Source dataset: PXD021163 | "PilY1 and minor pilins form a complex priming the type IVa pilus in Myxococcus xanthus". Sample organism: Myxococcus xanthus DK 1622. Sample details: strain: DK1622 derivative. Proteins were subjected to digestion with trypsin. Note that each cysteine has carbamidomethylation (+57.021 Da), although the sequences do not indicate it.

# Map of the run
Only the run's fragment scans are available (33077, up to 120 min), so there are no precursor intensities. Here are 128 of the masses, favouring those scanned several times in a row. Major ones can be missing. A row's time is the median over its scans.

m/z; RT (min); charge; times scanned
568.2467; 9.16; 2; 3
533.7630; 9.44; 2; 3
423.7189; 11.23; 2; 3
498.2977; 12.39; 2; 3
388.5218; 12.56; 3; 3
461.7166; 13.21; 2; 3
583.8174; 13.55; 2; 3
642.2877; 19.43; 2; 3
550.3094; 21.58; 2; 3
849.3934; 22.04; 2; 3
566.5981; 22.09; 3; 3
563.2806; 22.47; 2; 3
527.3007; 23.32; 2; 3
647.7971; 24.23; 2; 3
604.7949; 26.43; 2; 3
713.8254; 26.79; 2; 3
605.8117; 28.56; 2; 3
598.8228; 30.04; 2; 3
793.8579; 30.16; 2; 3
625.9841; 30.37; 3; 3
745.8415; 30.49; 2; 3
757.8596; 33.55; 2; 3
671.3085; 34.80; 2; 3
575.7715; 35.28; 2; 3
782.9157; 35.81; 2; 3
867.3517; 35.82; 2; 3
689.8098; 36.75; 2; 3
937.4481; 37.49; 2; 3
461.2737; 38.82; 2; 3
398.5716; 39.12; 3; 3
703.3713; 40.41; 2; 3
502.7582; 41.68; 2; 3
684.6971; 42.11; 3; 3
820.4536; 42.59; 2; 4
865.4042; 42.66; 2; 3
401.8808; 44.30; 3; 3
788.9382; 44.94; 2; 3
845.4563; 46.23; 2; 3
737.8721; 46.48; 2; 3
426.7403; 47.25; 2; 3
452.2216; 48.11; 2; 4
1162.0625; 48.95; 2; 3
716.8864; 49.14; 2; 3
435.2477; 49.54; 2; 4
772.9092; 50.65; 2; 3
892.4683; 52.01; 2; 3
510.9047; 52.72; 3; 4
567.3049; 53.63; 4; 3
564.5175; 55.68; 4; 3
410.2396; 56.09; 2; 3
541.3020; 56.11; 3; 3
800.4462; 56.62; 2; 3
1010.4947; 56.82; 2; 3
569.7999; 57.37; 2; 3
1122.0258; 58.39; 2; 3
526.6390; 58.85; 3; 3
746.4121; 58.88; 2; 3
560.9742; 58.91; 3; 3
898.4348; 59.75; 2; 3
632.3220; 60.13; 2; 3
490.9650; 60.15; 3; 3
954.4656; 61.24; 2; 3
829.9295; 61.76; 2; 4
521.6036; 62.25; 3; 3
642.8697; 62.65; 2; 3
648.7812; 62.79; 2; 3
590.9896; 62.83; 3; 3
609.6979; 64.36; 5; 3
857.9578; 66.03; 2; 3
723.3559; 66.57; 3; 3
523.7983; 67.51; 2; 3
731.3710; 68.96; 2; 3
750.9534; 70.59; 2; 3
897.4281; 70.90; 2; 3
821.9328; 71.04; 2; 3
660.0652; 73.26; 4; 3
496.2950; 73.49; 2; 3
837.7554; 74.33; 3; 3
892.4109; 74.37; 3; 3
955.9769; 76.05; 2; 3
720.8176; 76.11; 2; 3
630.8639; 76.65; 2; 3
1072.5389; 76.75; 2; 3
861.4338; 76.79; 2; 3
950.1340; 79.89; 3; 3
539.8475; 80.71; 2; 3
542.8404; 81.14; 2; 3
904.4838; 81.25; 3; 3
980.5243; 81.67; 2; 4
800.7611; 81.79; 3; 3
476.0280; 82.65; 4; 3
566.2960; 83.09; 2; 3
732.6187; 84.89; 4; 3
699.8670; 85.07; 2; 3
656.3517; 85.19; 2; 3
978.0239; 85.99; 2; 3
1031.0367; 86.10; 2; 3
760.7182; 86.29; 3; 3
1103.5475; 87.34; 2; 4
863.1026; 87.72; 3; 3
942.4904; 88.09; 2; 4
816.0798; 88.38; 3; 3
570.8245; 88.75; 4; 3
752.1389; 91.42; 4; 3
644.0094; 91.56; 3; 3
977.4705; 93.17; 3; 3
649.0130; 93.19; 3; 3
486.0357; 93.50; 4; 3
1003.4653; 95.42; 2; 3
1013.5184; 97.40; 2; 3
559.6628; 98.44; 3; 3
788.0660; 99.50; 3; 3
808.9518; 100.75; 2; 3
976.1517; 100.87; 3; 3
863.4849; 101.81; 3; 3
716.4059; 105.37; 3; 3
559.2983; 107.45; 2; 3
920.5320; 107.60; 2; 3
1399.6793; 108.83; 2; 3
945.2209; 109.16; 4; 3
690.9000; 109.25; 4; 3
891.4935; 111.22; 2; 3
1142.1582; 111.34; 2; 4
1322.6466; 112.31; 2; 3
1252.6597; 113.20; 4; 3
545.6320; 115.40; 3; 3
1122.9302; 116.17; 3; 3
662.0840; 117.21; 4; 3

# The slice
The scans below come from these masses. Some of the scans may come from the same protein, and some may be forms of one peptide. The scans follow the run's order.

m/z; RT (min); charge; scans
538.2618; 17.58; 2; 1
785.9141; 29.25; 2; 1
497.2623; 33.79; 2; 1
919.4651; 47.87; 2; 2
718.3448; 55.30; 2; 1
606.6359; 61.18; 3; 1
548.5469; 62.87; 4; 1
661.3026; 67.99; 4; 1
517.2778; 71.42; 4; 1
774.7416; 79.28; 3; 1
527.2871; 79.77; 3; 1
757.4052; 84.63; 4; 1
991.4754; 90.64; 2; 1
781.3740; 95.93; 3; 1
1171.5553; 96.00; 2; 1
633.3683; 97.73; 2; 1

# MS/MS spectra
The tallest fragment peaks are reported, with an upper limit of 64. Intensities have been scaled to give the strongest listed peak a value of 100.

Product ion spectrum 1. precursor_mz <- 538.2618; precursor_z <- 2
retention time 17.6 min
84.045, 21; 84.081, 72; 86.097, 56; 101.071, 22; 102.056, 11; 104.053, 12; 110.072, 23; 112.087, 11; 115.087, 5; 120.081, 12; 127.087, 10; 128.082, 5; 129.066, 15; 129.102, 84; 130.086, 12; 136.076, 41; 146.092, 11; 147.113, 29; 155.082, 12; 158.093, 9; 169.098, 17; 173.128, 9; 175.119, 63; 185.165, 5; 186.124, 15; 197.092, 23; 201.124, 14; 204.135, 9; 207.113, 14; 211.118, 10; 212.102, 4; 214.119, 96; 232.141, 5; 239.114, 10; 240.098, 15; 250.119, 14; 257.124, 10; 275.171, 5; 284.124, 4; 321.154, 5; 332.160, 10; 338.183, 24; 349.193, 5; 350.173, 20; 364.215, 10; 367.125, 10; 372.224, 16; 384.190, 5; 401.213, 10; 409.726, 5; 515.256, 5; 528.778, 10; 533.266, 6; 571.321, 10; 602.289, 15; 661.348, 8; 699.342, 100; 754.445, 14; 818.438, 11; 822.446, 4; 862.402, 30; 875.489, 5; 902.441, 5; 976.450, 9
Best hit: VNYPSNPER
Confidence: near certain
Other contenders: -
Protein: Putative Flp pilus-assembly TadG-like N-terminal domain-containing protein (MXAN_4659, Q1D3E8)
Fragment annotation: 84.045 = imm. E-H2O, 102.056 = imm. E, 112.087 = imm. R-NH3, 136.076 = imm. Y, 158.093 = y1-NH3, 175.119 = y1, 186.124 = a2, 197.092 = b2-NH3, 214.119 = b2, 350.173 = y6(2+), 384.190 = y3-NH3, 401.213 = y3, 515.256 = y4, 602.289 = y5, 699.342 = y6, 862.402 = y7, 976.450 = y8

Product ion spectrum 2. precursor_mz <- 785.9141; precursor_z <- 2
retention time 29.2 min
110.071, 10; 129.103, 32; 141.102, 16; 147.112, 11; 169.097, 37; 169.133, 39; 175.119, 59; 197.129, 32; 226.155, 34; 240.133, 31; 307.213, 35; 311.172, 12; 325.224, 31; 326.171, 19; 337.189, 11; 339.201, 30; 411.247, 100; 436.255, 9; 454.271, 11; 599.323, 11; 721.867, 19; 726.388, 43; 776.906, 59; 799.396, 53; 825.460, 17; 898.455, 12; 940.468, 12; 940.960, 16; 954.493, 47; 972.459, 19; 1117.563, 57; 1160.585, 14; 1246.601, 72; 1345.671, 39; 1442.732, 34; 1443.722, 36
Best hit: KPVEYEVTVDHVR
Confidence: near certain
Other contenders: -
Protein: Oxidoreductase, NAD-dependent (MXAN_6016, Q1CZM2)
Fragment annotation: 110.071 = imm. H, 169.133 = int. PV-CO, 175.119 = y1, 197.129 = int. PV, 226.155 = b2, 307.213 = b3-H2O, 325.224 = b3, 326.171 = int. PVE, 411.247 = y3, 436.255 = b4-H2O, 454.271 = b4, 599.323 = b5-H2O, 721.867 = y12(2+), 726.388 = y6, 776.906 = p-H2O(2+), 825.460 = y7, 954.493 = y8, 1117.563 = y9, 1160.585 = b10, 1246.601 = y10, 1345.671 = y11, 1442.732 = y12

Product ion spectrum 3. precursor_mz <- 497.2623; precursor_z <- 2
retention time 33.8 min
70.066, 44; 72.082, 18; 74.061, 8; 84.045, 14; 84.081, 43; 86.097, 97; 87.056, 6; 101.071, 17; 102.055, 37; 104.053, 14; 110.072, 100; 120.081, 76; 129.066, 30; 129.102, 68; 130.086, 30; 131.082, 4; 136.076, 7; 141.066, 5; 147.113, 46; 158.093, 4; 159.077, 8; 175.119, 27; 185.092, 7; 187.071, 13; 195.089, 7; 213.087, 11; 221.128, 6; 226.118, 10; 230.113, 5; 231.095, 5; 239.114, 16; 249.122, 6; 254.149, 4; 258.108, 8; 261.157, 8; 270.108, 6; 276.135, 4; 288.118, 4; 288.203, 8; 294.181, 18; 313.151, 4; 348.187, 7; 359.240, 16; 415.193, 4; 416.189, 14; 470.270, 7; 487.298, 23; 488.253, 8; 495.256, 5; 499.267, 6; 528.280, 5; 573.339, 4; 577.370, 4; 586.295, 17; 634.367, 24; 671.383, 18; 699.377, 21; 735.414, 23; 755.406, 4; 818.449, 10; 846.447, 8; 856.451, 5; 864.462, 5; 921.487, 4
Best hit: HTFLFSNK
Confidence: very likely
Other contenders: -
Protein: Oxidoreductase, NAD-dependent (MXAN_6016, Q1CZM2)
Fragment annotation: 74.061 = imm. T, 84.081 = imm. K-NH3, 86.097 = imm. L/I, 87.056 = imm. N, 110.072 = imm. H, 120.081 = imm. F, 129.102 = y1-H2O, 130.086 = y1-NH3, 147.113 = y1, 239.114 = b2, 261.157 = y2, 348.187 = y3, 488.253 = p-H2O(2+), 495.256 = y4, 499.267 = b4, 755.406 = y6, 856.451 = y7
Probable second peptide in the scan: AGETFQALR (2+), giving 129.066 = b2, 175.119 = y1, 258.108 = b3, 288.203 = y2, 359.240 = y3, 487.298 = y4, 634.367 = y5, 735.414 = y6, 864.462 = y7

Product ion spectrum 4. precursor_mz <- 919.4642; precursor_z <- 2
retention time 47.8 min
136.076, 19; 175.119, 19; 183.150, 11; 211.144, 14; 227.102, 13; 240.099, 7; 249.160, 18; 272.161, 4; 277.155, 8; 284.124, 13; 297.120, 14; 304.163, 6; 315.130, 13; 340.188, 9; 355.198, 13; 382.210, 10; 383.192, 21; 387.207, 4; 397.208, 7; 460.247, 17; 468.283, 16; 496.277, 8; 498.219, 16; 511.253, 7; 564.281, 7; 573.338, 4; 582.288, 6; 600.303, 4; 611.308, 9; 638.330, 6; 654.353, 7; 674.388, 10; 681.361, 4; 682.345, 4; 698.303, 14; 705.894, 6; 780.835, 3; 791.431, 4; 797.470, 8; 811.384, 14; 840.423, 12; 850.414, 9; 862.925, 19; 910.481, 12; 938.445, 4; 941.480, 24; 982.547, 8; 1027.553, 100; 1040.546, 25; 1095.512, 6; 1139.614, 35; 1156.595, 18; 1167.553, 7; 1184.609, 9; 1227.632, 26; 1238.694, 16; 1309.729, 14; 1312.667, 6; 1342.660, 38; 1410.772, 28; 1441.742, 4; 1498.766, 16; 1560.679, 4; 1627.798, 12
Best hit: LPEGVDAEPQQTIGVER
Confidence: near certain
Other contenders: -
Protein: ATP-dependent Clp protease, ATP-binding subunit ClpA (clpA, Q1CZL2)
Fragment annotation: 175.119 = y1, 183.150 = a2, 211.144 = b2, 227.102 = int. PE, 272.161 = int. TIG, 284.124 = int. PEG, 304.163 = y2, 340.188 = b3, 383.192 = int. PEGV, 397.208 = b4, 460.247 = y4, 468.283 = a5, 496.277 = b5, 498.219 = int. PEGVD, 573.338 = y5, 611.308 = b6, 674.388 = y6, 682.345 = b7, 811.384 = b8, 862.925 = y16(2+), 1027.553 = y9, 1156.595 = y10, 1227.632 = y11, 1342.660 = y12, 1441.742 = y13, 1498.766 = y14, 1627.798 = y15

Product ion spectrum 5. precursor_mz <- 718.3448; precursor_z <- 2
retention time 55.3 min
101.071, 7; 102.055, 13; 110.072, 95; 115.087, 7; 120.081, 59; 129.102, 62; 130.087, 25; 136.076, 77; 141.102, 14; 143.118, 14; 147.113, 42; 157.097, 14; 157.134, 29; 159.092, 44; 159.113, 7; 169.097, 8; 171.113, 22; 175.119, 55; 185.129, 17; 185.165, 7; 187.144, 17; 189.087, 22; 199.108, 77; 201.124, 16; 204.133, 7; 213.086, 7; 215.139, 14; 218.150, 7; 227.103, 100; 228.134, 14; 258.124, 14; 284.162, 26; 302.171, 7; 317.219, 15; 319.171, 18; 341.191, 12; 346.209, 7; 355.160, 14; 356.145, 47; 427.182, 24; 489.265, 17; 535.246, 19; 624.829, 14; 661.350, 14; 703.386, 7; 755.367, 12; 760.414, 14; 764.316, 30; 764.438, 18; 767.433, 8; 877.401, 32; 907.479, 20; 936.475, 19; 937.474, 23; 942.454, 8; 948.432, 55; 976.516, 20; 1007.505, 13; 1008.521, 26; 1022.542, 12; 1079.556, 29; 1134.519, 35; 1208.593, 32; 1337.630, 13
Best hit: TSIWALNDTDSGR
Confidence: near certain
Other contenders: -
Protein: Putative Flp pilus-assembly TadG-like N-terminal domain-containing protein (MXAN_4659, Q1D3E8)
Fragment annotation: 159.092 = imm. W, 175.119 = y1, 189.087 = b2, 284.162 = b3-H2O, 302.171 = b3, 319.171 = y3, 535.246 = y5, 764.316 = y7, 877.401 = y8, 948.432 = y9, 1134.519 = y10

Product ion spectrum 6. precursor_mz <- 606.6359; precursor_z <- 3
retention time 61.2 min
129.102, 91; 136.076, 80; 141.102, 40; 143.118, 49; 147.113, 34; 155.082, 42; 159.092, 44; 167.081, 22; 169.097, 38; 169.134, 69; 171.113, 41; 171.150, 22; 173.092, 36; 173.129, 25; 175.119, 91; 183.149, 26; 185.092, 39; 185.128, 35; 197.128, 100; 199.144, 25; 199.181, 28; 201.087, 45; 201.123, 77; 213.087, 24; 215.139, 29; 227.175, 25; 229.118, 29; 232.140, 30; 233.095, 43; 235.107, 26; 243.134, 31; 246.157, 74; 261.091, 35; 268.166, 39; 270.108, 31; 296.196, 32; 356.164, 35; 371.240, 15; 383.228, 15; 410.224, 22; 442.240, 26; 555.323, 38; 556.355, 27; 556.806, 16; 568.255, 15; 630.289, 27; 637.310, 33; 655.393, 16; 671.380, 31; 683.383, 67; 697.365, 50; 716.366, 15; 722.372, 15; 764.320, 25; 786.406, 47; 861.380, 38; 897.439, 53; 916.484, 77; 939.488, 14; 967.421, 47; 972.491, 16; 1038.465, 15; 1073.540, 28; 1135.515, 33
Best hit: RLDGLQPAGDFTWEGR
Confidence: very likely
Other contenders: -
Protein: Uncharacterized protein (MXAN_5884, Q1D002)
Fragment annotation: 159.092 = imm. W, 175.119 = y1, 232.140 = y2, 442.240 = b4, 555.323 = b5, 568.255 = y10(2+), 683.383 = b6, 967.421 = y8, 1038.465 = y9, 1135.515 = y10

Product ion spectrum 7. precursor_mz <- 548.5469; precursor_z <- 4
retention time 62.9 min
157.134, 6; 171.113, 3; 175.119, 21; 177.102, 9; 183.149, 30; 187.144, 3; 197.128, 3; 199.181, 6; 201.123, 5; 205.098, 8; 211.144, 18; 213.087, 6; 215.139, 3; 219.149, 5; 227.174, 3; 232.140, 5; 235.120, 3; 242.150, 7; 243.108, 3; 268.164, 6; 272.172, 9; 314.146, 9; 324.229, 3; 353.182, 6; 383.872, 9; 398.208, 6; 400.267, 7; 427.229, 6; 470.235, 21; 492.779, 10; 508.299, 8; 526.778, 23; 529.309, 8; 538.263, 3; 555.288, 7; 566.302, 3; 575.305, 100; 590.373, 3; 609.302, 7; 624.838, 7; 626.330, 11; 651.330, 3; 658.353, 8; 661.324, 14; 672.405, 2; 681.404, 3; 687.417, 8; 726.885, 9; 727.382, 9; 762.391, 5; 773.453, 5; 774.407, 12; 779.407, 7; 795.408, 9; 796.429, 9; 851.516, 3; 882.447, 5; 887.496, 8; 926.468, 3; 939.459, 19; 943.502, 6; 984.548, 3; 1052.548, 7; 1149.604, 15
Best hit: ANQLQALGFVPLGSHEEKPR
Confidence: near certain
Other contenders: -
Protein: Uncharacterized protein (MXAN_5884, Q1D002)
Fragment annotation: 171.113 = int. LG, 175.119 = y1, 177.102 = int. GF-CO, 183.149 = int. PL-CO, 197.128 = int. VP, 205.098 = int. GF, 211.144 = int. PL, 242.150 = int. QL, 243.108 = int. NQ, 268.164 = int. PLG, 272.172 = y2, 314.146 = b3, 383.872 = y10(3+), 398.208 = y6(2+), 400.267 = y3, 427.229 = b4, 470.235 = y8(2+), 526.778 = y9(2+), 529.309 = y4, 538.263 = b5-NH3, 555.288 = b5, 566.302 = y10-H2O(2+), 575.305 = y10(2+), 609.302 = b6-NH3, 624.838 = y11(2+), 626.330 = b6, 658.353 = y5, 726.885 = y13(2+), 727.382 = y13(2+)+i, 779.407 = b8-NH3, 795.408 = y6, 796.429 = b8, 882.447 = y7, 926.468 = b9-NH3, 939.459 = y8, 943.502 = b9, 1052.548 = y9, 1149.604 = y10

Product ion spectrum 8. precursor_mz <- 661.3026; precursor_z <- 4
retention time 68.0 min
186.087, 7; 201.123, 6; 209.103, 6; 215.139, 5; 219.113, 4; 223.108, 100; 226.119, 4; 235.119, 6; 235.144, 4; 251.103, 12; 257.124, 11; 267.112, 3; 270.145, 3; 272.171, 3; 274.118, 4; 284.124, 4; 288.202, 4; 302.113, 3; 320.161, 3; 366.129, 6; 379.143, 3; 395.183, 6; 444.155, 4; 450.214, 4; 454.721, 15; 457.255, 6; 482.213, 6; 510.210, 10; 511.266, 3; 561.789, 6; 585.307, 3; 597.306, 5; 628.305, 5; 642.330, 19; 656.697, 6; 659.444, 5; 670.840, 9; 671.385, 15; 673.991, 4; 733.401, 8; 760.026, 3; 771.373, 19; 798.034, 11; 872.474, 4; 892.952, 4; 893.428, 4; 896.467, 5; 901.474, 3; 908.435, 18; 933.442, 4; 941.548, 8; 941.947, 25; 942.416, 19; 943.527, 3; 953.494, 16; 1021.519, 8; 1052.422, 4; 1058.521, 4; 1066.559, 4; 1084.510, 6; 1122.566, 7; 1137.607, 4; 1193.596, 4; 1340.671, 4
Best hit: SYDWAHPGECVFATLHEGQGGAPR
Confidence: near certain
Other contenders: -
Protein: Uncharacterized protein (MXAN_5884, Q1D002)
Fragment annotation: 186.087 = int. GQ, 209.103 = int. AH, 215.139 = int. TL, 219.113 = int. FA, 223.108 = a2, 226.119 = int. GAP, 235.119 = int. HP, 251.103 = b2, 272.171 = y2, 274.118 = int. DW-CO, 284.124 = int. PGE, 302.113 = int. DW, 320.161 = int. FAT, 366.129 = b3, 395.183 = int. WAH, 444.155 = int. PGEC, 454.721 = y9(2+), 457.255 = y5, 510.210 = int. DWAH, 511.266 = y10(2+), 561.789 = y11(2+), 585.307 = y6, 597.306 = y12(2+), 628.305 = y18(3+), 642.330 = y7, 670.840 = y13(2+), 673.991 = y19(3+), 771.373 = y8, 798.034 = y22(3+), 893.428 = y17(2+), 908.435 = y9, 933.442 = y18-NH3(2+), 941.947 = y18(2+), 1021.519 = y10, 1122.566 = y11, 1193.596 = y12, 1340.671 = y13

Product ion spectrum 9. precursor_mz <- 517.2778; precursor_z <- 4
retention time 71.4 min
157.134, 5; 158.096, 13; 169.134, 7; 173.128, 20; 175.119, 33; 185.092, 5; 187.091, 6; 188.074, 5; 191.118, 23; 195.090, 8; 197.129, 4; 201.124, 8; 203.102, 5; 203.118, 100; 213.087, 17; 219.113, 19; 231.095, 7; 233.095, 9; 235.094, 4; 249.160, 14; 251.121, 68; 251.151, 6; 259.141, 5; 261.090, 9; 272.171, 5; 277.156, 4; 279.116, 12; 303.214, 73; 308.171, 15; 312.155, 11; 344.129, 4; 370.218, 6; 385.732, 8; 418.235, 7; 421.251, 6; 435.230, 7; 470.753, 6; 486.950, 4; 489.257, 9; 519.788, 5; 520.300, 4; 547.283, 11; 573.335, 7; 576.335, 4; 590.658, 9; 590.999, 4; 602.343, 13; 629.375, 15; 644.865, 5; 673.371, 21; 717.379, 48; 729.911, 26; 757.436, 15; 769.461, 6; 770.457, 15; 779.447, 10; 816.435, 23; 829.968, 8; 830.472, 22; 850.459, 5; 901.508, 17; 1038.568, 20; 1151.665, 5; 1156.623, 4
Best hit: FMETVLGHLHALGIEDKR
Confidence: near certain
Other contenders: -
Protein: Oxidoreductase, NAD-dependent (MXAN_6016, Q1CZM2)
Fragment annotation: 173.128 = int. TV-CO, 175.119 = y1, 195.090 = int. GH, 201.124 = int. TV, 203.102 = int. ET-CO, 213.087 = int. ET-H2O, 231.095 = int. ET, 233.095 = int. ME-CO, 251.121 = a2, 251.151 = int. HL, 261.090 = int. ME, 279.116 = b2, 303.214 = y2, 308.171 = int. LGH, 486.950 = y13(3+), 519.788 = y9(2+), 547.283 = y4, 576.335 = y10(2+), 644.865 = y11(2+), 673.371 = y12(2+), 729.911 = y13(2+), 779.447 = y14(2+), 829.968 = y15(2+), 830.472 = y7, 901.508 = y8, 1038.568 = y9, 1151.665 = y10

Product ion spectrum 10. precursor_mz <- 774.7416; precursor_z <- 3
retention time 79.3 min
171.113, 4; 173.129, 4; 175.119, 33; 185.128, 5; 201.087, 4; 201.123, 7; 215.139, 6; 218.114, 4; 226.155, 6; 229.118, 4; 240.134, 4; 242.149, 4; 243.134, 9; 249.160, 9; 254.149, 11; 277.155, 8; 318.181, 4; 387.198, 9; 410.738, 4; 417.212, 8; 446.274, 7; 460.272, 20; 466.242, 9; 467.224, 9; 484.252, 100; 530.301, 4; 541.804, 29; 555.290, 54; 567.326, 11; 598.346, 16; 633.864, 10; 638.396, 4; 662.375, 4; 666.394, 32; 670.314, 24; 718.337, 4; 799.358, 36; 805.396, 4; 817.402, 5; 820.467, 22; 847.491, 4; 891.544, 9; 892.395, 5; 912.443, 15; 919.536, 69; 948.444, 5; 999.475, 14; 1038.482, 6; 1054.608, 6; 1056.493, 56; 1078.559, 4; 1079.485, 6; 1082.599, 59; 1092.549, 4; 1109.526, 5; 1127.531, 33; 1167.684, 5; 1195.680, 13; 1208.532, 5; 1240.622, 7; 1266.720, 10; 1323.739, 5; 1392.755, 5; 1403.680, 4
Best hit: RPALEVPGVYLAGSLEDAPPDR
Confidence: near certain
Other contenders: -
Protein: Uncharacterized protein (MXAN_5884, Q1D002)
Fragment annotation: 173.129 = int. SL-CO, 175.119 = y1, 185.128 = int. AL, 201.123 = int. SL, 215.139 = int. LE-CO, 229.118 = int. EV, 242.149 = int. LAG, 243.134 = int. LE, 249.160 = int. YL-CO, 254.149 = int. VPG, 277.155 = int. YL, 387.198 = y3, 410.738 = b8(2+), 417.212 = int. PGVY, 460.272 = b9(2+), 466.242 = y4-H2O, 467.224 = y4-NH3, 484.252 = y4, 530.301 = int. PGVYL, 541.804 = b10(2+), 555.290 = y5, 567.326 = b5, 598.346 = b11(2+), 633.864 = b12(2+), 638.396 = a6, 662.375 = b13(2+), 666.394 = b6, 670.314 = y6, 799.358 = y7, 820.467 = b8, 891.544 = a9, 912.443 = y8, 919.536 = b9, 999.475 = y9, 1038.482 = y10-H2O, 1054.608 = a10, 1056.493 = y10, 1082.599 = b10, 1109.526 = y11-H2O, 1127.531 = y11, 1167.684 = a11, 1195.680 = b11, 1240.622 = y12, 1266.720 = b12, 1323.739 = b13, 1392.755 = b14-H2O, 1403.680 = y13

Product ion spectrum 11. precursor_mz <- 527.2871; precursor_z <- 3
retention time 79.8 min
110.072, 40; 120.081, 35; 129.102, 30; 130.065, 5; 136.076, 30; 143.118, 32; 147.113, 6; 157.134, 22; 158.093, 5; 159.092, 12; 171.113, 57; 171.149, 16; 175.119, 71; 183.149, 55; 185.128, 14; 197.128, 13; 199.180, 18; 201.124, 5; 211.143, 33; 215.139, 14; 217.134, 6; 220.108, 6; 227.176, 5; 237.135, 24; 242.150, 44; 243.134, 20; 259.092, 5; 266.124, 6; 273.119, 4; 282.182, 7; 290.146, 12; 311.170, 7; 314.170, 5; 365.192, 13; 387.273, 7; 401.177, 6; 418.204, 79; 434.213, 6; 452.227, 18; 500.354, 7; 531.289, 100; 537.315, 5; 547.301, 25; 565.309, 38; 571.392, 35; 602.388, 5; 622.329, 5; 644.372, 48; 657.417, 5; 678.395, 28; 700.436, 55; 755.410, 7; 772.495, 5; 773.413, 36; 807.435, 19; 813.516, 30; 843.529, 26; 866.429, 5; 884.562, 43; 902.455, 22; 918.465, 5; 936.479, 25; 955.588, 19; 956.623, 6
Best hit: VHQSLLEELIQDR
Confidence: near certain
Other contenders: -
Protein: Oxidoreductase, NAD-dependent (MXAN_6016, Q1CZM2)
Fragment annotation: 110.072 = imm. H, 158.093 = y1-NH3, 175.119 = y1, 199.180 = int. LL-CO, 201.124 = int. SL, 215.139 = int. LE-CO, 227.176 = int. LL, 237.135 = b2, 242.150 = int. IQ, 243.134 = int. LE, 259.092 = int. EE, 266.124 = int. HQ, 273.119 = y2-NH3, 290.146 = y2, 365.192 = b3, 401.177 = y3-NH3, 418.204 = y3, 434.213 = b4-H2O, 452.227 = b4, 531.289 = y4, 537.315 = a5, 547.301 = b5-H2O, 565.309 = b5, 644.372 = y5, 678.395 = b6, 755.410 = y6-H2O, 773.413 = y6, 807.435 = b7, 902.455 = y7, 918.465 = b8-H2O, 936.479 = b8

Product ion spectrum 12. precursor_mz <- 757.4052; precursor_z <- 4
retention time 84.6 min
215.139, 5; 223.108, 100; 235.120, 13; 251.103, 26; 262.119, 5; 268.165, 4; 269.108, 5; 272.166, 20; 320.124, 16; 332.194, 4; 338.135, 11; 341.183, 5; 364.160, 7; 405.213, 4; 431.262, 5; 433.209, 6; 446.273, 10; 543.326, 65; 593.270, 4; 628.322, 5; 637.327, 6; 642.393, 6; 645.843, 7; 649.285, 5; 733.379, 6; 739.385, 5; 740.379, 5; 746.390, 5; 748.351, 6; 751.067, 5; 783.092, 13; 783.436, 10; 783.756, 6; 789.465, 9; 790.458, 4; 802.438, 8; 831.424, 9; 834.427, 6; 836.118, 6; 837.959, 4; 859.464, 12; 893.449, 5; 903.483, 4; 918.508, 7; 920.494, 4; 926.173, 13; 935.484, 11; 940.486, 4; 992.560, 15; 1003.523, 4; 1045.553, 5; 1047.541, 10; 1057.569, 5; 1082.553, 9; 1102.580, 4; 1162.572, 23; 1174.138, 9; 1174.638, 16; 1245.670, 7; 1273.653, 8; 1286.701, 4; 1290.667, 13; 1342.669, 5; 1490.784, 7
Best hit: SYSLASAPHEPLVAITVKDEEFVPGLTR
Confidence: near certain
Other contenders: -
Protein: Oxidoreductase, NAD-dependent (MXAN_6016, Q1CZM2)
Fragment annotation: 215.139 = int. IT, 223.108 = a2, 235.120 = int. PH, 251.103 = b2, 268.165 = int. PGL, 272.166 = y5(2+), 320.124 = b3-H2O, 338.135 = b3, 364.160 = int. PHE, 433.209 = b4-H2O, 446.273 = y4, 543.326 = y5, 637.327 = y11-NH3(2+), 642.393 = y6, 645.843 = y11(2+), 783.092 = y21(3+), 789.465 = y7, 802.438 = y14(2+), 837.959 = y15(2+), 859.464 = y24(3+), 918.508 = y8, 926.173 = y26(3+), 992.560 = y18(2+), 1047.541 = y9, 1162.572 = y10, 1174.138 = y21(2+), 1174.638 = y21(2+)+i, 1273.653 = y11-NH3, 1290.667 = y11, 1490.784 = y13
Probable second peptide in the scan: VVIFAAGTGNPYFTTDTAASLR (3+), giving 834.427 = y8, 935.484 = y9, 1082.553 = y10, 1342.669 = y12

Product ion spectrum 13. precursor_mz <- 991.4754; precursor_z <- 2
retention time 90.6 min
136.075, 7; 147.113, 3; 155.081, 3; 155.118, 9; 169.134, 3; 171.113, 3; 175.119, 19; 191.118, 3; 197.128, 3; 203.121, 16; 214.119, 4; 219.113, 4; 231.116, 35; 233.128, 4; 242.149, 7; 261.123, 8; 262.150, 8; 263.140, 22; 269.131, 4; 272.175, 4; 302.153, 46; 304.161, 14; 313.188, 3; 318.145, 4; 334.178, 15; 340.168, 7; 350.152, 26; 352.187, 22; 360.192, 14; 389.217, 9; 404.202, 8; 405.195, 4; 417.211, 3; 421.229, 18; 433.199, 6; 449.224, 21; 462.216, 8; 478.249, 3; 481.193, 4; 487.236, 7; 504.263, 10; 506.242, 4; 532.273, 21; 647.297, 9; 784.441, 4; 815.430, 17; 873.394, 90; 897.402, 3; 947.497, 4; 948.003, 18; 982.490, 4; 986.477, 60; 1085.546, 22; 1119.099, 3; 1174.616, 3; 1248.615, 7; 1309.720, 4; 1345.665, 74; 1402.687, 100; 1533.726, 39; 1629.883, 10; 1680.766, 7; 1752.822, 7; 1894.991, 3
Best hit: VMAFMGPYVLPEDVEER
Confidence: near certain
Other contenders: -
Protein: Oxidoreductase, NAD-dependent (MXAN_6016, Q1CZM2)
Fragment annotation: 136.075 = imm. Y, 155.081 = int. GP, 175.119 = y1, 191.118 = int. AF-CO, 203.121 = a2, 219.113 = int. AF, 231.116 = b2, 233.128 = int. PY-CO, 261.123 = int. PY, 263.140 = int. YV, 302.153 = b3, 304.161 = y2, 318.145 = int. GPY, 350.152 = int. MAF, 360.192 = int. PYV, 417.211 = int. GPYV, 421.229 = a4, 433.199 = y3, 449.224 = b4, 481.193 = int. MAFM, 532.273 = y4, 647.297 = y5, 873.394 = y7, 897.402 = b8, 986.477 = y8, 1085.546 = y9, 1248.615 = y10, 1345.665 = y11, 1402.687 = y12, 1533.726 = y13

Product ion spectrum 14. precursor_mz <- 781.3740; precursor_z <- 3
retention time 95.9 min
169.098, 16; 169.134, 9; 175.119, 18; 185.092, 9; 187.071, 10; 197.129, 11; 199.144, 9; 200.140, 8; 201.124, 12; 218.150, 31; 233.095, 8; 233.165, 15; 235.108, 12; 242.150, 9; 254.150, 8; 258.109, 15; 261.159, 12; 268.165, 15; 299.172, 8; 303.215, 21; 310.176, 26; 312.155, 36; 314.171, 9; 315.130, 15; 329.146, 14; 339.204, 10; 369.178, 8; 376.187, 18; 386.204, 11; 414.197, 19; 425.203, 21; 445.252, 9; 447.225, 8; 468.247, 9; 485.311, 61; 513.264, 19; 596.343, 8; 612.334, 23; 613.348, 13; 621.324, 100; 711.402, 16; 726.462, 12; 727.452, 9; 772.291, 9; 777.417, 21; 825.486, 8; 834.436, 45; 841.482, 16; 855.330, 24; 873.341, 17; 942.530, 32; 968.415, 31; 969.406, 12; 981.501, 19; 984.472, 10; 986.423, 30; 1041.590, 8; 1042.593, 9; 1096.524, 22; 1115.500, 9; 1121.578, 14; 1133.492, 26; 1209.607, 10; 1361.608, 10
Best hit: MDTHDTATLFLDFGGVPVDYK
Confidence: near certain
Other contenders: -
Protein: Oxidoreductase, NAD-dependent (MXAN_6016, Q1CZM2)
Fragment annotation: 254.150 = int. GVP, 310.176 = y2, 312.155 = int. PVD, 376.187 = int. FLD, 425.203 = y3, 621.324 = y5, 772.291 = b7, 777.417 = y7, 834.436 = y8, 855.330 = b8-H2O, 873.341 = b8, 968.415 = b9-H2O, 981.501 = y9, 986.423 = b9, 1096.524 = y10, 1133.492 = b10, 1209.607 = y11, 1361.608 = b12
Probable second peptide in the scan: AGADVVVVLADECVTDLQPAVAK (3+), giving 218.150 = y2, 315.130 = b4, 414.197 = b5, 485.311 = y5, 513.264 = b6, 612.334 = b7, 711.402 = b8, 841.482 = y8, 942.530 = y9, 1041.590 = y10

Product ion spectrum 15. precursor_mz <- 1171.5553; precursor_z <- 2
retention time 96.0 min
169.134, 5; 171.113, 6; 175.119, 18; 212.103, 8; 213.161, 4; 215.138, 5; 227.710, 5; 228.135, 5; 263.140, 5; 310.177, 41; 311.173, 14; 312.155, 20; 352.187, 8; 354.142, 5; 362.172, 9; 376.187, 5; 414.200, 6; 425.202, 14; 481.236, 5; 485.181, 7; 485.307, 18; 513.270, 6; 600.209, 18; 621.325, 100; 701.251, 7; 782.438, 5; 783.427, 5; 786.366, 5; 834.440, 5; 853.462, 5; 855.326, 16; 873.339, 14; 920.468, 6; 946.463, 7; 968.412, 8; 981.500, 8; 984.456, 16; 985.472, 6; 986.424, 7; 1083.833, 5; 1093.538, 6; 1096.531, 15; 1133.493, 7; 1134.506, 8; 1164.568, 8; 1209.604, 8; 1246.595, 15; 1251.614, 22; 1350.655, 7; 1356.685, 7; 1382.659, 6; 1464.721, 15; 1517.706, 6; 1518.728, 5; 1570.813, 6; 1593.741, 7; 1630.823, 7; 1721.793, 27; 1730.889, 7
The same neutral mass as scan 14, at another charge and at about the same time. The peaks in common include that scan's b10, y2, y3, y5, y8, y9, y10 and y11.
Best hit: MDTHDTATLFLDFGGVPVDYK
Confidence: near certain
Other contenders: -
Protein: Oxidoreductase, NAD-dependent (MXAN_6016, Q1CZM2)
Fragment annotation: 215.138 = int. TL, 310.177 = y2, 311.173 = int. GGVP, 312.155 = int. PVD, 354.142 = int. DTH, 376.187 = int. FLD, 425.202 = y3, 485.181 = b4, 600.209 = b5, 621.325 = y5, 701.251 = b6, 834.440 = y8, 855.326 = b8-H2O, 873.339 = b8, 920.468 = y17-H2O(2+), 968.412 = b9-H2O, 981.500 = y9, 986.424 = b9, 1096.531 = y10, 1133.493 = b10, 1209.604 = y11, 1356.685 = y12, 1570.813 = y14, 1721.793 = b16

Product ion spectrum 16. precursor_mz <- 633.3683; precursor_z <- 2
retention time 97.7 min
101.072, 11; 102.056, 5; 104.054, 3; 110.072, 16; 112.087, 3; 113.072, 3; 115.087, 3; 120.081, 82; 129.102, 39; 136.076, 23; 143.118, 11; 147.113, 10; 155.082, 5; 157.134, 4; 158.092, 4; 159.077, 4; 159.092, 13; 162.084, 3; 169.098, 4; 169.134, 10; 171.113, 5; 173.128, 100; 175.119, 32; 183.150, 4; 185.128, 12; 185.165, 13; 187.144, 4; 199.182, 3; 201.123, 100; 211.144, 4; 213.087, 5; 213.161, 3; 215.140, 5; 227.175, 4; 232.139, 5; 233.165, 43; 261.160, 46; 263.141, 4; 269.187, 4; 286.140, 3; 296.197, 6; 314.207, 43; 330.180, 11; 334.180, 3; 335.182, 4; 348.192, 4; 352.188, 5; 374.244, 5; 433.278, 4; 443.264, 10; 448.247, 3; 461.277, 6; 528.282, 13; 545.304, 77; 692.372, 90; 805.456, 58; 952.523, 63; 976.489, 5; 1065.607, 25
Best hit: SILFLFPSSVR
Confidence: near certain
Other contenders: -
Protein: Uncharacterized protein (MXAN_5884, Q1D002)
Fragment annotation: 112.087 = imm. R-NH3, 120.081 = imm. F, 158.092 = y1-NH3, 173.128 = a2, 175.119 = y1, 199.182 = int. IL-CO, 201.123 = b2, 227.175 = int. IL, 233.165 = int. LF-CO, 261.160 = int. LF, 296.197 = b3-H2O, 314.207 = b3, 374.244 = int. ILF, 433.278 = a4, 443.264 = b4-H2O, 448.247 = y4, 461.277 = b4, 528.282 = y5-NH3, 545.304 = y5, 692.372 = y6, 805.456 = y7, 952.523 = y8, 1065.607 = y9

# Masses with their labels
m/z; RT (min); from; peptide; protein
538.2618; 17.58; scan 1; VNYPSNPER; Putative Flp pilus-assembly TadG-like N-terminal domain-containing protein (Q1D3E8)
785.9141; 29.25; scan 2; KPVEYEVTVDHVR; Oxidoreductase, NAD-dependent (Q1CZM2)
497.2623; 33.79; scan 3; HTFLFSNK; Oxidoreductase, NAD-dependent (Q1CZM2)
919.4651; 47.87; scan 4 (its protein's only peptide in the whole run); LPEGVDAEPQQTIGVER; clpA (rests on one peptide)
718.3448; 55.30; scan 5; TSIWALNDTDSGR; Putative Flp pilus-assembly TadG-like N-terminal domain-containing protein (Q1D3E8)
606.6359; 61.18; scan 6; RLDGLQPAGDFTWEGR; Uncharacterized protein (Q1D002)
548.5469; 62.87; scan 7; ANQLQALGFVPLGSHEEKPR; Uncharacterized protein (Q1D002)
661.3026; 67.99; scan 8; SYDWAHPGECVFATLHEGQGGAPR; Uncharacterized protein (Q1D002)
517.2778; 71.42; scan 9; FMETVLGHLHALGIEDKR; Oxidoreductase, NAD-dependent (Q1CZM2)
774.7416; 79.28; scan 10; RPALEVPGVYLAGSLEDAPPDR; Uncharacterized protein (Q1D002)
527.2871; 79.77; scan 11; VHQSLLEELIQDR; Oxidoreductase, NAD-dependent (Q1CZM2)
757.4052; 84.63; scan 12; SYSLASAPHEPLVAITVKDEEFVPGLTR; Oxidoreductase, NAD-dependent (Q1CZM2)
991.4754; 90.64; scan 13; VMAFMGPYVLPEDVEER; Oxidoreductase, NAD-dependent (Q1CZM2)
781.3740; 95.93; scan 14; MDTHDTATLFLDFGGVPVDYK; Oxidoreductase, NAD-dependent (Q1CZM2)
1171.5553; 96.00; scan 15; MDTHDTATLFLDFGGVPVDYK; Oxidoreductase, NAD-dependent (Q1CZM2)
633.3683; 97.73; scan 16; SILFLFPSSVR; Uncharacterized protein (Q1D002)

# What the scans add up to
- Scans 1 and 5: 2 peptides of Putative Flp pilus-assembly TadG-like N-terminal domain-containing protein (MXAN_4659, Q1D3E8). These scans cover residues 447-459 and 468-476 of its 694 residues.
- Scans 2, 3, 9, 11, 12, 13, 14 and 15: 7 peptides of Oxidoreductase, NAD-dependent (MXAN_6016, Q1CZM2). These scans cover residues 62-95, 129-156, 177-193, 225-232, 278-290 and 321-338 of its 345 residues.
- Scans 6, 7, 8, 10 and 16: 5 peptides of Uncharacterized protein (MXAN_5884, Q1D002). These scans cover residues 39-49, 69-88, 95-118, 138-159 and 167-182 of its 226 residues.